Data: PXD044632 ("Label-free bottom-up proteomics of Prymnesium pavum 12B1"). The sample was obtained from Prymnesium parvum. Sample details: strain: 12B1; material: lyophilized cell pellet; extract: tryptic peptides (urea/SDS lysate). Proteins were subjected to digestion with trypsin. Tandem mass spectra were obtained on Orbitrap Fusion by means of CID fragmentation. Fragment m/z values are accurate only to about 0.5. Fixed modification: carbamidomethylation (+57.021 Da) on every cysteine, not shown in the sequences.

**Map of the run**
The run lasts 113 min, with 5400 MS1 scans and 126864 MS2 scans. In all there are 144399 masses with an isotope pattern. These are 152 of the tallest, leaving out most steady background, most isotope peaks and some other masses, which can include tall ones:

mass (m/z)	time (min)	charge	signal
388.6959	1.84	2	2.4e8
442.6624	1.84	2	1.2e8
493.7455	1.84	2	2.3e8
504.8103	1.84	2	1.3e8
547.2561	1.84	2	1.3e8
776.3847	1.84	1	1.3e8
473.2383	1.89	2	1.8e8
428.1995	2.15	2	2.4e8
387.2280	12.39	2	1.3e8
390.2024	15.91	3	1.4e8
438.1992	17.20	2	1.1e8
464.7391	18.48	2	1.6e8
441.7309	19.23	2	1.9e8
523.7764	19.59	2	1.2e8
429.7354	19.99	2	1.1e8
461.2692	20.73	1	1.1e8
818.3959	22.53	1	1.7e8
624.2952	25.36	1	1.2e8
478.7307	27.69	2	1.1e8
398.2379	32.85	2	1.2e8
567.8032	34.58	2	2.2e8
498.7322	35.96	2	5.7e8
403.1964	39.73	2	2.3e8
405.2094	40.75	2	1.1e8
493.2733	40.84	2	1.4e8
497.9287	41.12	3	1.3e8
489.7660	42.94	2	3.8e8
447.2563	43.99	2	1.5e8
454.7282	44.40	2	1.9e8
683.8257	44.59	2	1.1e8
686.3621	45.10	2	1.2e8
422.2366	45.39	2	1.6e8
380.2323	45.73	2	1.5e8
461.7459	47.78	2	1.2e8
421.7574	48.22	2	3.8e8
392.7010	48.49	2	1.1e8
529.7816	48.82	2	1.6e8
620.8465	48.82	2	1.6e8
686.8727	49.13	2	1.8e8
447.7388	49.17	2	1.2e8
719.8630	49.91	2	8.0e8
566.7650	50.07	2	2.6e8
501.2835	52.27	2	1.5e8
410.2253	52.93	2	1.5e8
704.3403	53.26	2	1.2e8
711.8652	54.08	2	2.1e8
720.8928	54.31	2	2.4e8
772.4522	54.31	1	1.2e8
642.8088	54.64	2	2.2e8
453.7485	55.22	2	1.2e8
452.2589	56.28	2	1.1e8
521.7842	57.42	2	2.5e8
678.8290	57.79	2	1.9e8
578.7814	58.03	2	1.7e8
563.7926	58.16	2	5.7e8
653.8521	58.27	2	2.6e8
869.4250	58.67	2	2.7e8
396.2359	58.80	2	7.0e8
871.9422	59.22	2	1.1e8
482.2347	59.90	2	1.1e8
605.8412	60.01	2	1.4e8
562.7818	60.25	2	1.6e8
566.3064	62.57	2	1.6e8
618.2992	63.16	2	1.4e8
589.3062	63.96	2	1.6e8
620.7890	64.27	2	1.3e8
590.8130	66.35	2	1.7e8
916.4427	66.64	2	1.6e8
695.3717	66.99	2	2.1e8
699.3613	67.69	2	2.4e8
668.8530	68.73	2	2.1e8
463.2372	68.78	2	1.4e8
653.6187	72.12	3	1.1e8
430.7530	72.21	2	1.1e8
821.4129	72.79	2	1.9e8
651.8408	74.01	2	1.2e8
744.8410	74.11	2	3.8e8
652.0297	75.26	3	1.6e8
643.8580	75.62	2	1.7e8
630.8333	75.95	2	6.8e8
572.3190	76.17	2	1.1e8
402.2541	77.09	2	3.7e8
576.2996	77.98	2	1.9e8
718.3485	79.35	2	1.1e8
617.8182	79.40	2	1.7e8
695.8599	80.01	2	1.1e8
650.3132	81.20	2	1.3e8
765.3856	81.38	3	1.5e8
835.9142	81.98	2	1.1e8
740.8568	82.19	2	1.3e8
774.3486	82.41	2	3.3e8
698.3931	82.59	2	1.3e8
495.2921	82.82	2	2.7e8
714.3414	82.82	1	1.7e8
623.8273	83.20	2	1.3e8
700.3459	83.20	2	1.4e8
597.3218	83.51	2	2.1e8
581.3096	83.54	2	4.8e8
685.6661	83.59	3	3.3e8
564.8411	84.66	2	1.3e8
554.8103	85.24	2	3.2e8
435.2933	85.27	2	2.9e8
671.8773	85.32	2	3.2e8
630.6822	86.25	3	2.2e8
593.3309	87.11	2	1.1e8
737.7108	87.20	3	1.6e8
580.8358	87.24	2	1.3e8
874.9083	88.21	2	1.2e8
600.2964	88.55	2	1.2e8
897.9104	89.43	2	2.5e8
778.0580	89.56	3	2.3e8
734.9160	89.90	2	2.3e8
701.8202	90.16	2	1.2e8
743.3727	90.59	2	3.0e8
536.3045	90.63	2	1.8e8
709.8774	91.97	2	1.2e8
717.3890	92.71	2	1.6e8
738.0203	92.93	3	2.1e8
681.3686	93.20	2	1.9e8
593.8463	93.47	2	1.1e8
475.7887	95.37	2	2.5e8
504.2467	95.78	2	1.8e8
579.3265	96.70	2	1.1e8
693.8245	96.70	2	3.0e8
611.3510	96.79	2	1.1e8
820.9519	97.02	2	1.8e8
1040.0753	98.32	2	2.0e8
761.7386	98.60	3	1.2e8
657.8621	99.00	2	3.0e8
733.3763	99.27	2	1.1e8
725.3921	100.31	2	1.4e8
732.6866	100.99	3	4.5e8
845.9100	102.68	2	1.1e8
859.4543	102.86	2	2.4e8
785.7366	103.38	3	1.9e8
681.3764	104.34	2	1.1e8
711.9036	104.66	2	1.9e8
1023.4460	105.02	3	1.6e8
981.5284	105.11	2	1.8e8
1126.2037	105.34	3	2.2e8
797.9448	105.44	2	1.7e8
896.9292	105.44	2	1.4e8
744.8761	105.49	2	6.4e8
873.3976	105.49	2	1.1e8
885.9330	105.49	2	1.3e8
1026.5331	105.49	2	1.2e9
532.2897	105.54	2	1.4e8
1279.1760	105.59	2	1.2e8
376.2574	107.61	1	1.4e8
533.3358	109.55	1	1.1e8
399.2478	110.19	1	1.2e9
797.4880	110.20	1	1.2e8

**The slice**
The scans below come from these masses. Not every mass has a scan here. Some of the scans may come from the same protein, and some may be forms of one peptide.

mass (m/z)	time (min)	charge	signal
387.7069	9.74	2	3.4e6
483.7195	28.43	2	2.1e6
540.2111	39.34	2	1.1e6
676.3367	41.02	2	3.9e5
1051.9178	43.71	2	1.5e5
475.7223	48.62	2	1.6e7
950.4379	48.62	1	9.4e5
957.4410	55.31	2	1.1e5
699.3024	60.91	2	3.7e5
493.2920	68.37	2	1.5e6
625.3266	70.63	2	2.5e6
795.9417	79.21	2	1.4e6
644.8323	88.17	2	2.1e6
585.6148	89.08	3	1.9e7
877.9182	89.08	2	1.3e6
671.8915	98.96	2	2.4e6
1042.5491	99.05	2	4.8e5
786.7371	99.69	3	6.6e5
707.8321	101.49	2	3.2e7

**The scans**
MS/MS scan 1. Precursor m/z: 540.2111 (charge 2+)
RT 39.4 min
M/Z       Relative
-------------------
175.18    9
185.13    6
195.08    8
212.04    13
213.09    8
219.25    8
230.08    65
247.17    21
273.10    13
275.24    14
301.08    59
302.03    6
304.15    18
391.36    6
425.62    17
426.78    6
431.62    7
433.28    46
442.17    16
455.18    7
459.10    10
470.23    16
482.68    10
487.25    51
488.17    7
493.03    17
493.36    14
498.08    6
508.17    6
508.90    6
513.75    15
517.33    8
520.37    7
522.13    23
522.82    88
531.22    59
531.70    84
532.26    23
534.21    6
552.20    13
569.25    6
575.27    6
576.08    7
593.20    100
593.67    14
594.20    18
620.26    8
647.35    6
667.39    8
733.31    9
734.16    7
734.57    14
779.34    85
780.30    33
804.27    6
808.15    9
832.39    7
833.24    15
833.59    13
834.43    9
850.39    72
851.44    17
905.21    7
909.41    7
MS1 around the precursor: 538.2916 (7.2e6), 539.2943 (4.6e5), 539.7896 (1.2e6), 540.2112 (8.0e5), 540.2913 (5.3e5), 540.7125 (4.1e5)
Candidate sequences: {"DNAWCEER": 0.99}
Identified fragments:
- y1, 175.18
- b2-H2O, 212.04
- b2, 230.08
- a3, 273.10
- b3, 301.08
- y2, 304.15
- y6++, 425.62
- y3, 433.28
- b4-NH3, 470.23
- y7++, 482.68
- b4, 487.25
- b4 isotope, 488.17
- p-H2O++, 531.70
- y4-H2O, 575.27
- y4, 593.20
- b5, 647.35
- y5, 779.34
- y5 isotope, 780.30
- y6-H2O, 832.39
- y6, 850.39
- y6 isotope, 851.44
- b7, 905.21

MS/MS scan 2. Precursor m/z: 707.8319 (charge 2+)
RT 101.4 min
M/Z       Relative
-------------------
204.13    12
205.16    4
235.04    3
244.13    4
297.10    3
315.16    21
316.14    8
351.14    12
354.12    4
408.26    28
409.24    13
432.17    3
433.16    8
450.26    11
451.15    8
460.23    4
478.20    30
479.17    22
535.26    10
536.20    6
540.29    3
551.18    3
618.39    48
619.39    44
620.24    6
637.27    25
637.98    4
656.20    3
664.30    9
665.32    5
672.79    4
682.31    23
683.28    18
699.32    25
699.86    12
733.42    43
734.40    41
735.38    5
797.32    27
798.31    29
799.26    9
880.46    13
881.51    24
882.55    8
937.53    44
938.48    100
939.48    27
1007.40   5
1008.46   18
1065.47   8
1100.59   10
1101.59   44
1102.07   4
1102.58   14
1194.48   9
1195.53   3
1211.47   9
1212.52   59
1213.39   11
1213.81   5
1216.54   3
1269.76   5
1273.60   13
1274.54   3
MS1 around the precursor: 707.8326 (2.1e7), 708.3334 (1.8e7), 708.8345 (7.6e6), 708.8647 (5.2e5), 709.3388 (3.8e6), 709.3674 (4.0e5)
Candidate sequences: {"AAGDYGFDPLGFGK": 0.99}
Identified fragments:
- y2, 204.13
- b4-H2O, 297.10
- b4, 315.16
- y3, 351.14
- y4, 408.26
- a5, 450.26
- b5-H2O, 460.23
- b5, 478.20
- b6, 535.26
- y6, 618.39
- b7-H2O, 664.30
- b7, 682.31
- y7, 733.42
- b8, 797.32
- y8, 880.46
- y9, 937.53
- b10, 1007.40
- y10, 1100.59
- b12, 1211.47

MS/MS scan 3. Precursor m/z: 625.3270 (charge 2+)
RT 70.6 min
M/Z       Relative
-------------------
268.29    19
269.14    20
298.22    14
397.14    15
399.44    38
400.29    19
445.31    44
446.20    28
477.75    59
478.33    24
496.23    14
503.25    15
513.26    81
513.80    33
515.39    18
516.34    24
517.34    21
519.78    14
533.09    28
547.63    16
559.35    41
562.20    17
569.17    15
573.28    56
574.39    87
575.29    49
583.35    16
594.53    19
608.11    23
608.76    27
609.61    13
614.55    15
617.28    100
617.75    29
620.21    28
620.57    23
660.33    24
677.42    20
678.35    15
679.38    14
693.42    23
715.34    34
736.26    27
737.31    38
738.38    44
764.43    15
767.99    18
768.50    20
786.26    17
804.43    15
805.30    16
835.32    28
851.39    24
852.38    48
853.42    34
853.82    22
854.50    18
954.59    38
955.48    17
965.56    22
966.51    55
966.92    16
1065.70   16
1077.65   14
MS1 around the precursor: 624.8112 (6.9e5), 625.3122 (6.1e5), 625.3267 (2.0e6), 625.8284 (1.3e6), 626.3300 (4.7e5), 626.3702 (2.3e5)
Candidate sequences: {"VSVLDYGAGNVR": 0.90}
Identified fragments:
- b3-H2O, 268.29
- b4, 399.44
- y4, 445.31
- b5-H2O, 496.23
- y5, 516.34
- y6, 573.28
- p-NH3++, 617.28
- b6, 677.42
- y7, 736.26
- b8, 805.30
- y8, 851.39

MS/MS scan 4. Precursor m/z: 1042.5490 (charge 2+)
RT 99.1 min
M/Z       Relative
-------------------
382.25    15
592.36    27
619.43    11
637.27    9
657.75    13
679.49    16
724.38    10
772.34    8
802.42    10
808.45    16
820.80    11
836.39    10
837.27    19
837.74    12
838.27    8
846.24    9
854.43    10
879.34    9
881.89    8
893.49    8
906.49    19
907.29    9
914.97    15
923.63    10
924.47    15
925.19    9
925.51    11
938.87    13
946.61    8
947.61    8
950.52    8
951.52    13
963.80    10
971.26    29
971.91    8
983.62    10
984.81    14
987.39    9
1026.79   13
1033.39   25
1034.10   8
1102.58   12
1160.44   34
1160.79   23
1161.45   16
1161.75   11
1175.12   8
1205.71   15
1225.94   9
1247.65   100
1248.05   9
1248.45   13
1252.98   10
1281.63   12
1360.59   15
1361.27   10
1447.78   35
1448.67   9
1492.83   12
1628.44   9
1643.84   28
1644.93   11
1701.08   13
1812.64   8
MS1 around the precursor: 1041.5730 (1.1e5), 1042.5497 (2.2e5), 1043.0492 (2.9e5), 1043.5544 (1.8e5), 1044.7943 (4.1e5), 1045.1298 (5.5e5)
Candidate sequences: {"AAIGAGPVSLSPLAAESPSFGGK": 0.99}
Identified fragments:
- y6, 592.36
- b8-H2O, 619.43
- b8, 637.27
- y7, 679.49
- b9, 724.38
- y8, 808.45
- b10, 837.27
- y9, 879.34
- b11-H2O, 906.49
- b11-H2O isotope, 907.29
- y20++, 914.97
- b11, 924.47
- y10, 950.52
- p-H2O++, 1033.39
- y12, 1160.44
- b14, 1205.71
- y13, 1247.65
- y14, 1360.59
- y15, 1447.78
- y15 isotope, 1448.67
- b17, 1492.83
- y17, 1643.84
- y17 isotope, 1644.93
- y18, 1701.08

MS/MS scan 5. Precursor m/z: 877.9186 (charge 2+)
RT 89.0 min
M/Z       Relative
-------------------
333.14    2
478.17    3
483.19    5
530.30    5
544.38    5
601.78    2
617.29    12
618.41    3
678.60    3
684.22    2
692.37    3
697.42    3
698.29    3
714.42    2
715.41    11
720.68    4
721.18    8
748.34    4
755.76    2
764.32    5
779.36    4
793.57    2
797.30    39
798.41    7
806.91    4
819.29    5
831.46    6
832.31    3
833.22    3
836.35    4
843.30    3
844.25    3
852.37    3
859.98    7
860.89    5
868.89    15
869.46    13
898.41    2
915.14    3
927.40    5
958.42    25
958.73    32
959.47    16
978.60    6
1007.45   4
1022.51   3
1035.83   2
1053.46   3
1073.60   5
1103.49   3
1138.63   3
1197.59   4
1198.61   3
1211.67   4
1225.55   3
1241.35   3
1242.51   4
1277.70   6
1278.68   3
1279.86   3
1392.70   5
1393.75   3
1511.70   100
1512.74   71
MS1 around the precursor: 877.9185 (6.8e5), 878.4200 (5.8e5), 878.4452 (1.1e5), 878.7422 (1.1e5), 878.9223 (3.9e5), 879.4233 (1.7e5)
Relative to scan 2, this peptide measures about 340.17 Da heavier. The peaks in common include scan 2's b5, b8, b10 and b12. Shifted by that mass: that scan's y2 to 544.38 (y5 here), y4 to 748.34 (y7 here), y6 to 958.73 (y9 here), y7 to 1073.60 (y10 here), y9 to 1277.70 (y12 here).
Candidate sequences: {"AAGDYGFDPLGFGKDPK": 0.99}
Identified fragments:
- b5, 478.17
- y5, 544.38
- y13++, 721.18
- y7, 748.34
- b8-H2O, 779.36
- b8, 797.30
- b8 isotope, 798.41
- y15++, 806.91
- p-H2O++, 868.89
- y9, 958.73
- b10, 1007.45
- y10, 1073.60
- b12, 1211.67
- y12, 1277.70
- y12 isotope, 1278.68
- b15, 1511.70
- b15 isotope, 1512.74

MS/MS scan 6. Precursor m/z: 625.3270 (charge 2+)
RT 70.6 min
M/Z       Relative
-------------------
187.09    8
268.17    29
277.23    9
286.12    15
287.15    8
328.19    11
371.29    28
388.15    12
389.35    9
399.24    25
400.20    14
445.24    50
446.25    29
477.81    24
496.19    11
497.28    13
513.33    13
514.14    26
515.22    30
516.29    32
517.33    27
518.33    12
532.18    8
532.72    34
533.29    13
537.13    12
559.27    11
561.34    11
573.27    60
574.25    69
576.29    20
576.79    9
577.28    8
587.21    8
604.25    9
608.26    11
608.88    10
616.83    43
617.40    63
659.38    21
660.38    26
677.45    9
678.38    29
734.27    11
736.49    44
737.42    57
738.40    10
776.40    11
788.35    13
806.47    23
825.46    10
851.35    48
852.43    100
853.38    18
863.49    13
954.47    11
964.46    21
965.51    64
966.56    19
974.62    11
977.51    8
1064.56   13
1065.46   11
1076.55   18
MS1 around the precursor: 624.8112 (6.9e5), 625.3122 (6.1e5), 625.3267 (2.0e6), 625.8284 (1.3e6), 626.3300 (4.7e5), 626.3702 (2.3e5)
Same precursor as scan 3 and at about the same time. Recurring here: scan 3's b4, b6, y4, y5, y6, y7 and y8.
Candidate sequences: {"VSVLDYGAGNVR": 0.99}
Identified fragments:
- b2, 187.09
- b3-H2O, 268.17
- b3, 286.12
- y3, 388.15
- b4, 399.24
- y4, 445.24
- b5-H2O, 496.19
- b5, 514.14
- y5, 516.29
- y10++, 532.72
- y6, 573.27
- b6-H2O, 659.38
- b6, 677.45
- b7, 734.27
- y7, 736.49
- y8, 851.35
- y9, 964.46

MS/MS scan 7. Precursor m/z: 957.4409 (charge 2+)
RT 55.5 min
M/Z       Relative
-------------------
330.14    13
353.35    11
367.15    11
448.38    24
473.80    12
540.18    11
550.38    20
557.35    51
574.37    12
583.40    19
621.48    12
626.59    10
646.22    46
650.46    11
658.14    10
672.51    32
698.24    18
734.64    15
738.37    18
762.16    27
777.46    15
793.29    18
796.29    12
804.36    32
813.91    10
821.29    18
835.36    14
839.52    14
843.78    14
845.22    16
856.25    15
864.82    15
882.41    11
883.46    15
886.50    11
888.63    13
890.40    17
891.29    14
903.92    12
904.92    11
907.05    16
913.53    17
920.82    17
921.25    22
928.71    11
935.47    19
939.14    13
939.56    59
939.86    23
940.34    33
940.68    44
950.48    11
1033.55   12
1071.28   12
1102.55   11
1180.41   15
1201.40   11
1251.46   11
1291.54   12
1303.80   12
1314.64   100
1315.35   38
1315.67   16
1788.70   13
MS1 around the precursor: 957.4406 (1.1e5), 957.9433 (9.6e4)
Candidate sequences: {"INGDAEPDLNASAPSTEGR": 0.70, "something unlisted": 0.30}
Identified fragments:
- b6-NH3, 583.40
- y6, 646.22
- y13++, 658.14
- y8, 804.36
- y17++, 843.78
- y11, 1102.55
- b12-NH3, 1180.41
- b13-NH3, 1251.46
- y13, 1314.64

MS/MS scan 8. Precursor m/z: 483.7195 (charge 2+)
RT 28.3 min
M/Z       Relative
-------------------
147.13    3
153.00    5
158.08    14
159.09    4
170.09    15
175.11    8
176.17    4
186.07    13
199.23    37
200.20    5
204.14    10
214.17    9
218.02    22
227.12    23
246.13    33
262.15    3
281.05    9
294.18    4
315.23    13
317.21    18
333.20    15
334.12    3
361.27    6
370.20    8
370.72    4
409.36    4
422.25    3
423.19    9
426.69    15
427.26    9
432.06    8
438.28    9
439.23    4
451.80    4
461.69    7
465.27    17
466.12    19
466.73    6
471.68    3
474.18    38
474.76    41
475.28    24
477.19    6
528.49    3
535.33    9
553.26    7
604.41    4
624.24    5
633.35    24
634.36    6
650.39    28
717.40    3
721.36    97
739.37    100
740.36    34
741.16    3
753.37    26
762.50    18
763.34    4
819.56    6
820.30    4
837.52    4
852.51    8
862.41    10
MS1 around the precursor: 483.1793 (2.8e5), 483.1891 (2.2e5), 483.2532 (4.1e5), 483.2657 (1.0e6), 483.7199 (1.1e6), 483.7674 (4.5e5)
Candidate sequences: {"NMADLQM[+15.9949]K": 0.99}
Identified fragments:
- y1, 147.13
- a2, 218.02
- b2, 246.13
- y2, 294.18
- b3, 317.21
- y6++, 361.27
- y3, 422.25
- y7++, 426.69
- b4, 432.06
- p-H2O++, 474.76
- y4, 535.33
- y5-NH3, 633.35
- y5-NH3 isotope, 634.36
- y5, 650.39
- y6, 721.36
- b7, 820.30
- y7, 852.51

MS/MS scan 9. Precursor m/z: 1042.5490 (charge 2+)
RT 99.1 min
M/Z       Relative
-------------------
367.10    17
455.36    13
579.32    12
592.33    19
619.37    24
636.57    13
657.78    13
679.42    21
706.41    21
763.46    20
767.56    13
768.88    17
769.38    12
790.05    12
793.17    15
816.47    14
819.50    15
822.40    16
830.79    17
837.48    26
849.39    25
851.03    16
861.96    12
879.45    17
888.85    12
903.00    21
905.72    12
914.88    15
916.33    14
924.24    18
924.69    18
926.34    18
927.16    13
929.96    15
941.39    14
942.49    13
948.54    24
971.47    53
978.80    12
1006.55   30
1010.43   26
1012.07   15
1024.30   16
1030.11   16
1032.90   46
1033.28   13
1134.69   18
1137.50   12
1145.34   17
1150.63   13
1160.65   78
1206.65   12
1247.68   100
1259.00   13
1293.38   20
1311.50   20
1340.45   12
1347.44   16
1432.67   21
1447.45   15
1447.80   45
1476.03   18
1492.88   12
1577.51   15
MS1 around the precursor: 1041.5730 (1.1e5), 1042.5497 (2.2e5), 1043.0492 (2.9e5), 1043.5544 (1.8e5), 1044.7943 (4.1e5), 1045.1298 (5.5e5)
The same precursor as scan 4 and at about the same time. The peaks in common include scan 4's b11, b17, y6, y7, y9, y12, y13 and y15.
Candidate sequences: {"AAIGAGPVSLSPLAAESPSFGGK": 0.99}
Identified fragments:
- y6, 592.33
- b8-H2O, 619.37
- y7, 679.42
- b9-H2O, 706.41
- b10-H2O, 819.50
- b10, 837.48
- y18++, 851.03
- y9, 879.45
- b11, 924.69
- y21++, 971.47
- b13, 1134.69
- y12, 1160.65
- y13, 1247.68
- y15, 1447.80
- b17, 1492.88

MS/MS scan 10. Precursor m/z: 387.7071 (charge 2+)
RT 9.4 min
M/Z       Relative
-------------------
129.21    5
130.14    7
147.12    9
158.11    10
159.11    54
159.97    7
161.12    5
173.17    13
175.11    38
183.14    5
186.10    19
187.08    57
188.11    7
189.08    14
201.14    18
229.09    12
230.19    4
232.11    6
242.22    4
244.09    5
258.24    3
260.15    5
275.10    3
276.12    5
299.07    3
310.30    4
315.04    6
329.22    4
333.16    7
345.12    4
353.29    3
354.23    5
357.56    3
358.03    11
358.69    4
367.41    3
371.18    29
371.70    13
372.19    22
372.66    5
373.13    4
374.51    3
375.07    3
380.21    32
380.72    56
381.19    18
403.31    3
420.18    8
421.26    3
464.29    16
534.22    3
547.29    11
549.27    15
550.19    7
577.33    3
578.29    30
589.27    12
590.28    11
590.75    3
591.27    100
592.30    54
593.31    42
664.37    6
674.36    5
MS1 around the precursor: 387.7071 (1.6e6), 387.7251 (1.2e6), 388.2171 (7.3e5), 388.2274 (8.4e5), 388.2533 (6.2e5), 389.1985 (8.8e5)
Candidate sequences: none found

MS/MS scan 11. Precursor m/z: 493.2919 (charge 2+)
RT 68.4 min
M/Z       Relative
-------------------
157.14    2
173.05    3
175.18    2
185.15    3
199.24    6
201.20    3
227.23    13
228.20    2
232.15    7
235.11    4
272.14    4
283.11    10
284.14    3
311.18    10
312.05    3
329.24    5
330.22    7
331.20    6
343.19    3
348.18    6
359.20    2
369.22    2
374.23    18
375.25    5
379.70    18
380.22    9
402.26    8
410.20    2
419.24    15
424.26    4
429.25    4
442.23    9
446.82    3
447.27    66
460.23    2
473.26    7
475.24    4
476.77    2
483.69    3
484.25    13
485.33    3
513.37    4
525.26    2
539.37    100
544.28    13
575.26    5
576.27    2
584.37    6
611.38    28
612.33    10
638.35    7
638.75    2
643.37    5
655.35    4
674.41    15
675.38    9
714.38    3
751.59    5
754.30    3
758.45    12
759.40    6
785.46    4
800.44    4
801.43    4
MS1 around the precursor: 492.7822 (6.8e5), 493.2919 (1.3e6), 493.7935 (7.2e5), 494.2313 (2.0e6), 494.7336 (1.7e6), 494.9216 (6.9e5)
Candidate sequences: {"SLAAVAAAVGR": 0.99}
Identified fragments:
- y1-H2O, 157.14
- a2, 173.05
- y1, 175.18
- b2, 201.20
- y2, 232.15
- b3, 272.14
- y3, 331.20
- b4, 343.19
- y4, 402.26
- b5-H2O, 424.26
- b5, 442.23
- y5, 473.26
- p-H2O++, 484.25
- b6, 513.37
- y6, 544.28
- b7, 584.37
- y7, 643.37
- b8, 655.35
- y8, 714.38
- y9, 785.46

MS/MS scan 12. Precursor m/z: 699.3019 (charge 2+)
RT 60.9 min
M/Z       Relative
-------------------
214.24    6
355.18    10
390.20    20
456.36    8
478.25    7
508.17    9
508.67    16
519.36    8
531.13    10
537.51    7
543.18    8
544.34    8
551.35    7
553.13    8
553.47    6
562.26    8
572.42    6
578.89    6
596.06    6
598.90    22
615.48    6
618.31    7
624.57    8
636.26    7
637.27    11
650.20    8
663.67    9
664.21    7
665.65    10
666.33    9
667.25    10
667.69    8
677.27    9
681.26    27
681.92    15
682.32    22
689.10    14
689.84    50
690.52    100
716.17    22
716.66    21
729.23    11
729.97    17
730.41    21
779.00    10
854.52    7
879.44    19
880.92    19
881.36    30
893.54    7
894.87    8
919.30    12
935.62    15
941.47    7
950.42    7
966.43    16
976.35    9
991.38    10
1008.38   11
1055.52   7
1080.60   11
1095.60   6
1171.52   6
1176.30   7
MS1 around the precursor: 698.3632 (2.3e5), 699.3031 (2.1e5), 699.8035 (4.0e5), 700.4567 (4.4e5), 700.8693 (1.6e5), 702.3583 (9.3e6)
Candidate sequences: {"MGENSYYYSVGK": 0.99}
Identified fragments:
- y4, 390.20
- b5, 519.36
- y5, 553.13
- b6-H2O, 664.21
- p-H2O++, 690.52
- y6, 716.17
- y7, 879.44
- y8, 966.43
- b8-NH3, 991.38
- b8, 1008.38
- y9, 1080.60
- b9, 1095.60

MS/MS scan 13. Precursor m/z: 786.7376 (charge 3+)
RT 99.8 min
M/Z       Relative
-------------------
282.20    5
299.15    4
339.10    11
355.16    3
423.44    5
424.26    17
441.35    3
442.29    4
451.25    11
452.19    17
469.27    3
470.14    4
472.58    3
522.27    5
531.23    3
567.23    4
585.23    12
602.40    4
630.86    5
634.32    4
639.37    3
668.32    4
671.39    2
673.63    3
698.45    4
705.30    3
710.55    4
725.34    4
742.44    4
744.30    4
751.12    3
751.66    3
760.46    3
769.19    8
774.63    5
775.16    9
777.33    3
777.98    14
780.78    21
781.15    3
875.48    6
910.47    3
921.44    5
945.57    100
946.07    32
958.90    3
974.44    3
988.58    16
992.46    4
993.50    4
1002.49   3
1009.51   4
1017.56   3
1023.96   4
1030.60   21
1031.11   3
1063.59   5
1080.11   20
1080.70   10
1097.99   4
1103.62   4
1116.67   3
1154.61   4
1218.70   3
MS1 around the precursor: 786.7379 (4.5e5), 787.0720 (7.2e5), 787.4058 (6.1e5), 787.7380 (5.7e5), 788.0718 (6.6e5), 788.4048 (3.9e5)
Candidate sequences: {"QAVGIPVIASSGAGSAAHFDEVFK": 0.90}
Identified fragments:
- b3, 299.15
- b4-NH3, 339.10
- b5-H2O, 451.25
- b5-NH3, 452.19
- b5, 469.27
- y4, 522.27
- b8-H2O, 760.46
- p-H2O+++, 780.78
- y7, 921.44
- y19++, 945.57
- y8, 992.46
- y21++, 1030.60
- y22++, 1080.11
- b12, 1080.70

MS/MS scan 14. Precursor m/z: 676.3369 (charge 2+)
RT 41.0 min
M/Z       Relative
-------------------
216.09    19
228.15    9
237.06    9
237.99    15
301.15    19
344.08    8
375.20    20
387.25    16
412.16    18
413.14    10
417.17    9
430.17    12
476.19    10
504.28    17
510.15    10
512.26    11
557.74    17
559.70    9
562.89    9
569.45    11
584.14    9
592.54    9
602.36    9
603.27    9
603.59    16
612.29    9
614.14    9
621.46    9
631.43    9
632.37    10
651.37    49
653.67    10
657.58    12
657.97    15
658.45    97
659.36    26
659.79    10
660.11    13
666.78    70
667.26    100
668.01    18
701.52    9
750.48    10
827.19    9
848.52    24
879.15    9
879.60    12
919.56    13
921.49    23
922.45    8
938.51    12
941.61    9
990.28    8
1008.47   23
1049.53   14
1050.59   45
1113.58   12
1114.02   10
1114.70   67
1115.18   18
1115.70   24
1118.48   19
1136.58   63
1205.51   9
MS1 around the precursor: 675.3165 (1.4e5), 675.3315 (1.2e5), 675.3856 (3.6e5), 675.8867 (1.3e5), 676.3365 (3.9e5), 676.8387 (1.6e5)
Candidate sequences: {"SKQEEVFEVEK": 0.99}
Identified fragments:
- b2, 216.09
- b3, 344.08
- y3, 375.20
- y4, 504.28
- b5, 602.36
- y5, 651.37
- p-H2O++, 667.26
- y6, 750.48
- b7, 848.52
- y7, 879.60
- y8, 1008.47
- y9, 1136.58
- b10, 1205.51

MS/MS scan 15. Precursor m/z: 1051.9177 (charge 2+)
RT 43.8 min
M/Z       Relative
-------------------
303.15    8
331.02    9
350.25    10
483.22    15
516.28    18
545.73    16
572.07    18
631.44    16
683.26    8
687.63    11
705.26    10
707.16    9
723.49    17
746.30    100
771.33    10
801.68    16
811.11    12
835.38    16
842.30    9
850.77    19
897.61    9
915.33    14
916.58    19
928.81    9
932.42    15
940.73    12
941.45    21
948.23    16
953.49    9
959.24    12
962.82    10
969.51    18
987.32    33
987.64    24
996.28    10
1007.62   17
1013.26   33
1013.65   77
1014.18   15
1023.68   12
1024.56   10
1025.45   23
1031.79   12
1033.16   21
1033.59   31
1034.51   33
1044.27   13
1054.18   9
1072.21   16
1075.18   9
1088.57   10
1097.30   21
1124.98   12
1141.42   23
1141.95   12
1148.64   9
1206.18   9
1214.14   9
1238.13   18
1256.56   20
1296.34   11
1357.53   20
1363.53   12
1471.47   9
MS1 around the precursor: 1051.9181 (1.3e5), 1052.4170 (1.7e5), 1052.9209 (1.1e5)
Candidate sequences: {"QDDDDEEDQPAVDQAEQR": 0.90}
Identified fragments:
- y2, 303.15
- a3, 331.02
- b5-NH3, 572.07
- y5, 631.44
- y6, 746.30
- y8, 916.58
- y9, 1013.65
- b9-H2O, 1072.21
- y10, 1141.42
- y11, 1256.56
- b12, 1357.53

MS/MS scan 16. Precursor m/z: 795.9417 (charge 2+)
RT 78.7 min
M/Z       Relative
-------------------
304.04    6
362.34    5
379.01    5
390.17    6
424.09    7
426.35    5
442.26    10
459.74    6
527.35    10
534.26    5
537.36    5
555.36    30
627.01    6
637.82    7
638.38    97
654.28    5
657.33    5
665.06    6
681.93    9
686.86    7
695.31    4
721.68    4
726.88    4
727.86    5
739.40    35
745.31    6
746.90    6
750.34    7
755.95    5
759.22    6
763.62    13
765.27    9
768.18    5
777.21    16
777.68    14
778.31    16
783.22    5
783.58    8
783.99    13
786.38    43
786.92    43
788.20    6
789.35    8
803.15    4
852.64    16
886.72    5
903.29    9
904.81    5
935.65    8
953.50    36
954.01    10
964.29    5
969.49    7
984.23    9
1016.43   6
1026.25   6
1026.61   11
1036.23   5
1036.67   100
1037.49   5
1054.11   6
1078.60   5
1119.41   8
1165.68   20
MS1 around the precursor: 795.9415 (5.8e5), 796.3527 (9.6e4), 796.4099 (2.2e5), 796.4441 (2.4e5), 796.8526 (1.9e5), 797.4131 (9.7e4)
Candidate sequences: {"LALGAEPSLTPPPATR": 0.90}
Identified fragments:
- a6, 527.35
- b6-H2O, 537.36
- b6, 555.36
- y6, 638.38
- y7 or b8, 739.40
- p-H2O++, 786.92
- y8 or b9, 852.64
- b10-H2O, 935.65
- b10, 953.50
- y10, 1036.67
- y10 isotope, 1037.49
- y11, 1165.68

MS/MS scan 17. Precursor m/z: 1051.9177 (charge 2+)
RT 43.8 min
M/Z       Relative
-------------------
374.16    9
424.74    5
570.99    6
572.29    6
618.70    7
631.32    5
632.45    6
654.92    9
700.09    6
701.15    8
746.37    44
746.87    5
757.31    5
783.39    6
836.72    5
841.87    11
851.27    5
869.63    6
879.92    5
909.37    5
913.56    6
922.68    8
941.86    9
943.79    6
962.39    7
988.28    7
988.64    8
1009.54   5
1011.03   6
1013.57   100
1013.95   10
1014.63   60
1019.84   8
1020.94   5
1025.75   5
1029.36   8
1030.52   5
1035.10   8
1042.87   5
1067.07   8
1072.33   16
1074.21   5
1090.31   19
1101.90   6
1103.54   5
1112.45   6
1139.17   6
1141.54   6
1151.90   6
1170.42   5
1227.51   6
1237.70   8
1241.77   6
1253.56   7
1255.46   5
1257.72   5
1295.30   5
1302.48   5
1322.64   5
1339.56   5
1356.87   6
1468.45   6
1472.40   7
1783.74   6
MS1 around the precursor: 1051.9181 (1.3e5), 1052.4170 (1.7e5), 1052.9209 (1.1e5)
Same precursor as scan 15 and at about the same time. The peaks in common include scan 15's y5, y6, y9 and y10.
Candidate sequences: {"QDDDDEEDQPAVDQAEQR": 0.90}
Identified fragments:
- b5-NH3, 572.29
- y5, 631.32
- b6-NH3, 701.15
- y6, 746.37
- b8, 962.39
- y9, 1013.57
- b9-H2O, 1072.33
- b9, 1090.31
- y10, 1141.54
- b10-NH3, 1170.42
- b12-H2O, 1339.56
- b13, 1472.40
- b16-NH3, 1783.74

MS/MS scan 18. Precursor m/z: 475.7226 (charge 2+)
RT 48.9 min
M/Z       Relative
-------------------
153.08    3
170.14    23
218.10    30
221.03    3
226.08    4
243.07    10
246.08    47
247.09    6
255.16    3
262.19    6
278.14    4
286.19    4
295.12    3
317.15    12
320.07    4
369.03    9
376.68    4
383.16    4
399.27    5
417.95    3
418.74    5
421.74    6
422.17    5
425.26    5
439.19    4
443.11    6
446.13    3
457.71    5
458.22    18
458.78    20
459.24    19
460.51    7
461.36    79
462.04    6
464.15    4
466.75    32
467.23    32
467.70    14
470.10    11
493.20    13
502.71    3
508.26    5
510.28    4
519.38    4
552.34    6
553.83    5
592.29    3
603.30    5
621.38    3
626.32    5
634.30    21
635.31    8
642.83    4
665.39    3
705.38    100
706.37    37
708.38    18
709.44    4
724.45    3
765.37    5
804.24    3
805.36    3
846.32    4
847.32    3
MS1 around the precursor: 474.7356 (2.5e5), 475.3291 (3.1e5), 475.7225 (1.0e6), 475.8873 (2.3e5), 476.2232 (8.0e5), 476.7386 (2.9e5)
Compared with scan 8, this peptide measures about 15.99 Da lighter. The peaks in common include scan 8's b2 and b3. Shifted by that mass: that scan's b7 to 804.24, y2 to 278.14, y4 to 519.38, y5 to 634.30, y6 to 705.38.
Candidate sequences: {"NMADLQMK": 0.98}
Identified fragments:
- a2, 218.10
- b2, 246.08
- y2, 278.14
- b3, 317.15
- p-H2O++, 466.75
- y4, 519.38
- y5, 634.30
- y5 isotope, 635.31
- y6, 705.38
- y6 isotope, 706.37
- b7, 804.24

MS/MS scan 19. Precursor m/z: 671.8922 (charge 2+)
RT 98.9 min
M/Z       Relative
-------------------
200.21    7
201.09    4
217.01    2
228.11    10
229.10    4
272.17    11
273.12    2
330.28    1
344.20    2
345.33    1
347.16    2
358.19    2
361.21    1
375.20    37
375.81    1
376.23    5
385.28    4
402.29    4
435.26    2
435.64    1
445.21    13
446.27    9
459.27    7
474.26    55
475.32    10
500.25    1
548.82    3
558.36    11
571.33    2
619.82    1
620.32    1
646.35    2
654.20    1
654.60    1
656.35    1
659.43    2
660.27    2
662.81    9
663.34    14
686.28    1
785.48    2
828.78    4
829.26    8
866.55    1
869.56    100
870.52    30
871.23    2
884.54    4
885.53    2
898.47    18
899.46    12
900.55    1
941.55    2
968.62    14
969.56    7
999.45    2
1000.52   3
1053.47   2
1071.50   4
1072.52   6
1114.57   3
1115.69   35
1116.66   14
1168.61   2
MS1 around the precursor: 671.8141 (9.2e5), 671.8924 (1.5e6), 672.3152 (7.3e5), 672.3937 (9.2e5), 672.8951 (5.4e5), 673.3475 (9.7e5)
Candidate sequences: {"NIFVPLTVGGGIR": 0.99}
Identified fragments:
- a2, 200.21
- b2, 228.11
- b3, 375.20
- y4-NH3, 385.28
- y4, 402.29
- y5, 459.27
- b4, 474.26
- b4 isotope, 475.32
- y6, 558.36
- y7, 659.43
- p-H2O++, 662.81
- b7, 785.48
- y9, 869.56
- y9 isotope, 870.52
- b8, 884.54
- b8 isotope, 885.53
- b9, 941.55
- y10, 968.62
- y10 isotope, 969.56
- y11, 1115.69
- y11 isotope, 1116.66
- b12, 1168.61

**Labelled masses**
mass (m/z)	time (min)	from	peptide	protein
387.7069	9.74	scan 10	no label	-
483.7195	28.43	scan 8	NMADLQM[+15.9949]K	Uncharacterized protein (A0AB34JB50)
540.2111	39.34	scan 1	DNAWCEER	SKP1-like protein (A0AB34JLA3)
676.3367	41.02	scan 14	SKQEEVFEVEK	SKP1-like protein (A0AB34JLA3)
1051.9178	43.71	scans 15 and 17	QDDDDEEDQPAVDQAEQR	C3H1-type domain-containing protein (A0AB34IT33)
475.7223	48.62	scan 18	NMADLQMK	Uncharacterized protein (A0AB34JB50)
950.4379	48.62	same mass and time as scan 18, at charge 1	NMADLQMK	Uncharacterized protein (A0AB34JB50)
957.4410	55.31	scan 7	INGDAEPDLNASAPSTEGR (uncertain)	C3H1-type domain-containing protein (A0AB34IT33), if the peptide is right
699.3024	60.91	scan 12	MGENSYYYSVGK	NudC domain-containing protein 1 (A0AB34JPQ7)
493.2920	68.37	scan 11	SLAAVAAAVGR	Importin N-terminal domain-containing protein (A0AB34IFQ8)
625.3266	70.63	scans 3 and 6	VSVLDYGAGNVR	Imidazole glycerol phosphate synthase hisHF (A0AB34J075)
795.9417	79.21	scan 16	LALGAEPSLTPPPATR	Imidazole glycerol phosphate synthase hisHF (A0AB34J075)
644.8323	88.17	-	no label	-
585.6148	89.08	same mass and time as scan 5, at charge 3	AAGDYGFDPLGFGKDPK	Uncharacterized protein (A0AB34JB50)
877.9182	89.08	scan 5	AAGDYGFDPLGFGKDPK	Uncharacterized protein (A0AB34JB50)
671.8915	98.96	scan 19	NIFVPLTVGGGIR	Imidazole glycerol phosphate synthase hisHF (A0AB34J075)
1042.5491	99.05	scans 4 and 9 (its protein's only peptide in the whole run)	AAIGAGPVSLSPLAAESPSFGGK	5'-3' exoribonuclease (A0AB34IL45) (rests on one peptide)
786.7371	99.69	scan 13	QAVGIPVIASSGAGSAAHFDEVFK	Imidazole glycerol phosphate synthase hisHF (A0AB34J075)
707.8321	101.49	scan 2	AAGDYGFDPLGFGK	Uncharacterized protein (A0AB34JB50)

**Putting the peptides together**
- Scans 1 and 14: 2 peptides of SKP1-like protein (AB1Y20_021350, A0AB34JLA3). These scans cover residues 72-82 and 208-215 of its 215 residues.
- Scans 2, 5, 8 and 18: 3 peptides of Uncharacterized protein (AB1Y20_002454, A0AB34JB50). These scans cover residues 160-184 of its 214 residues.
- Scans 3, 6, 13, 16 and 19: 4 peptides of Imidazole glycerol phosphate synthase hisHF (AB1Y20_005915, A0AB34J075). These scans cover residues 3-14, 204-219, 316-328 and 487-510 of its 547 residues.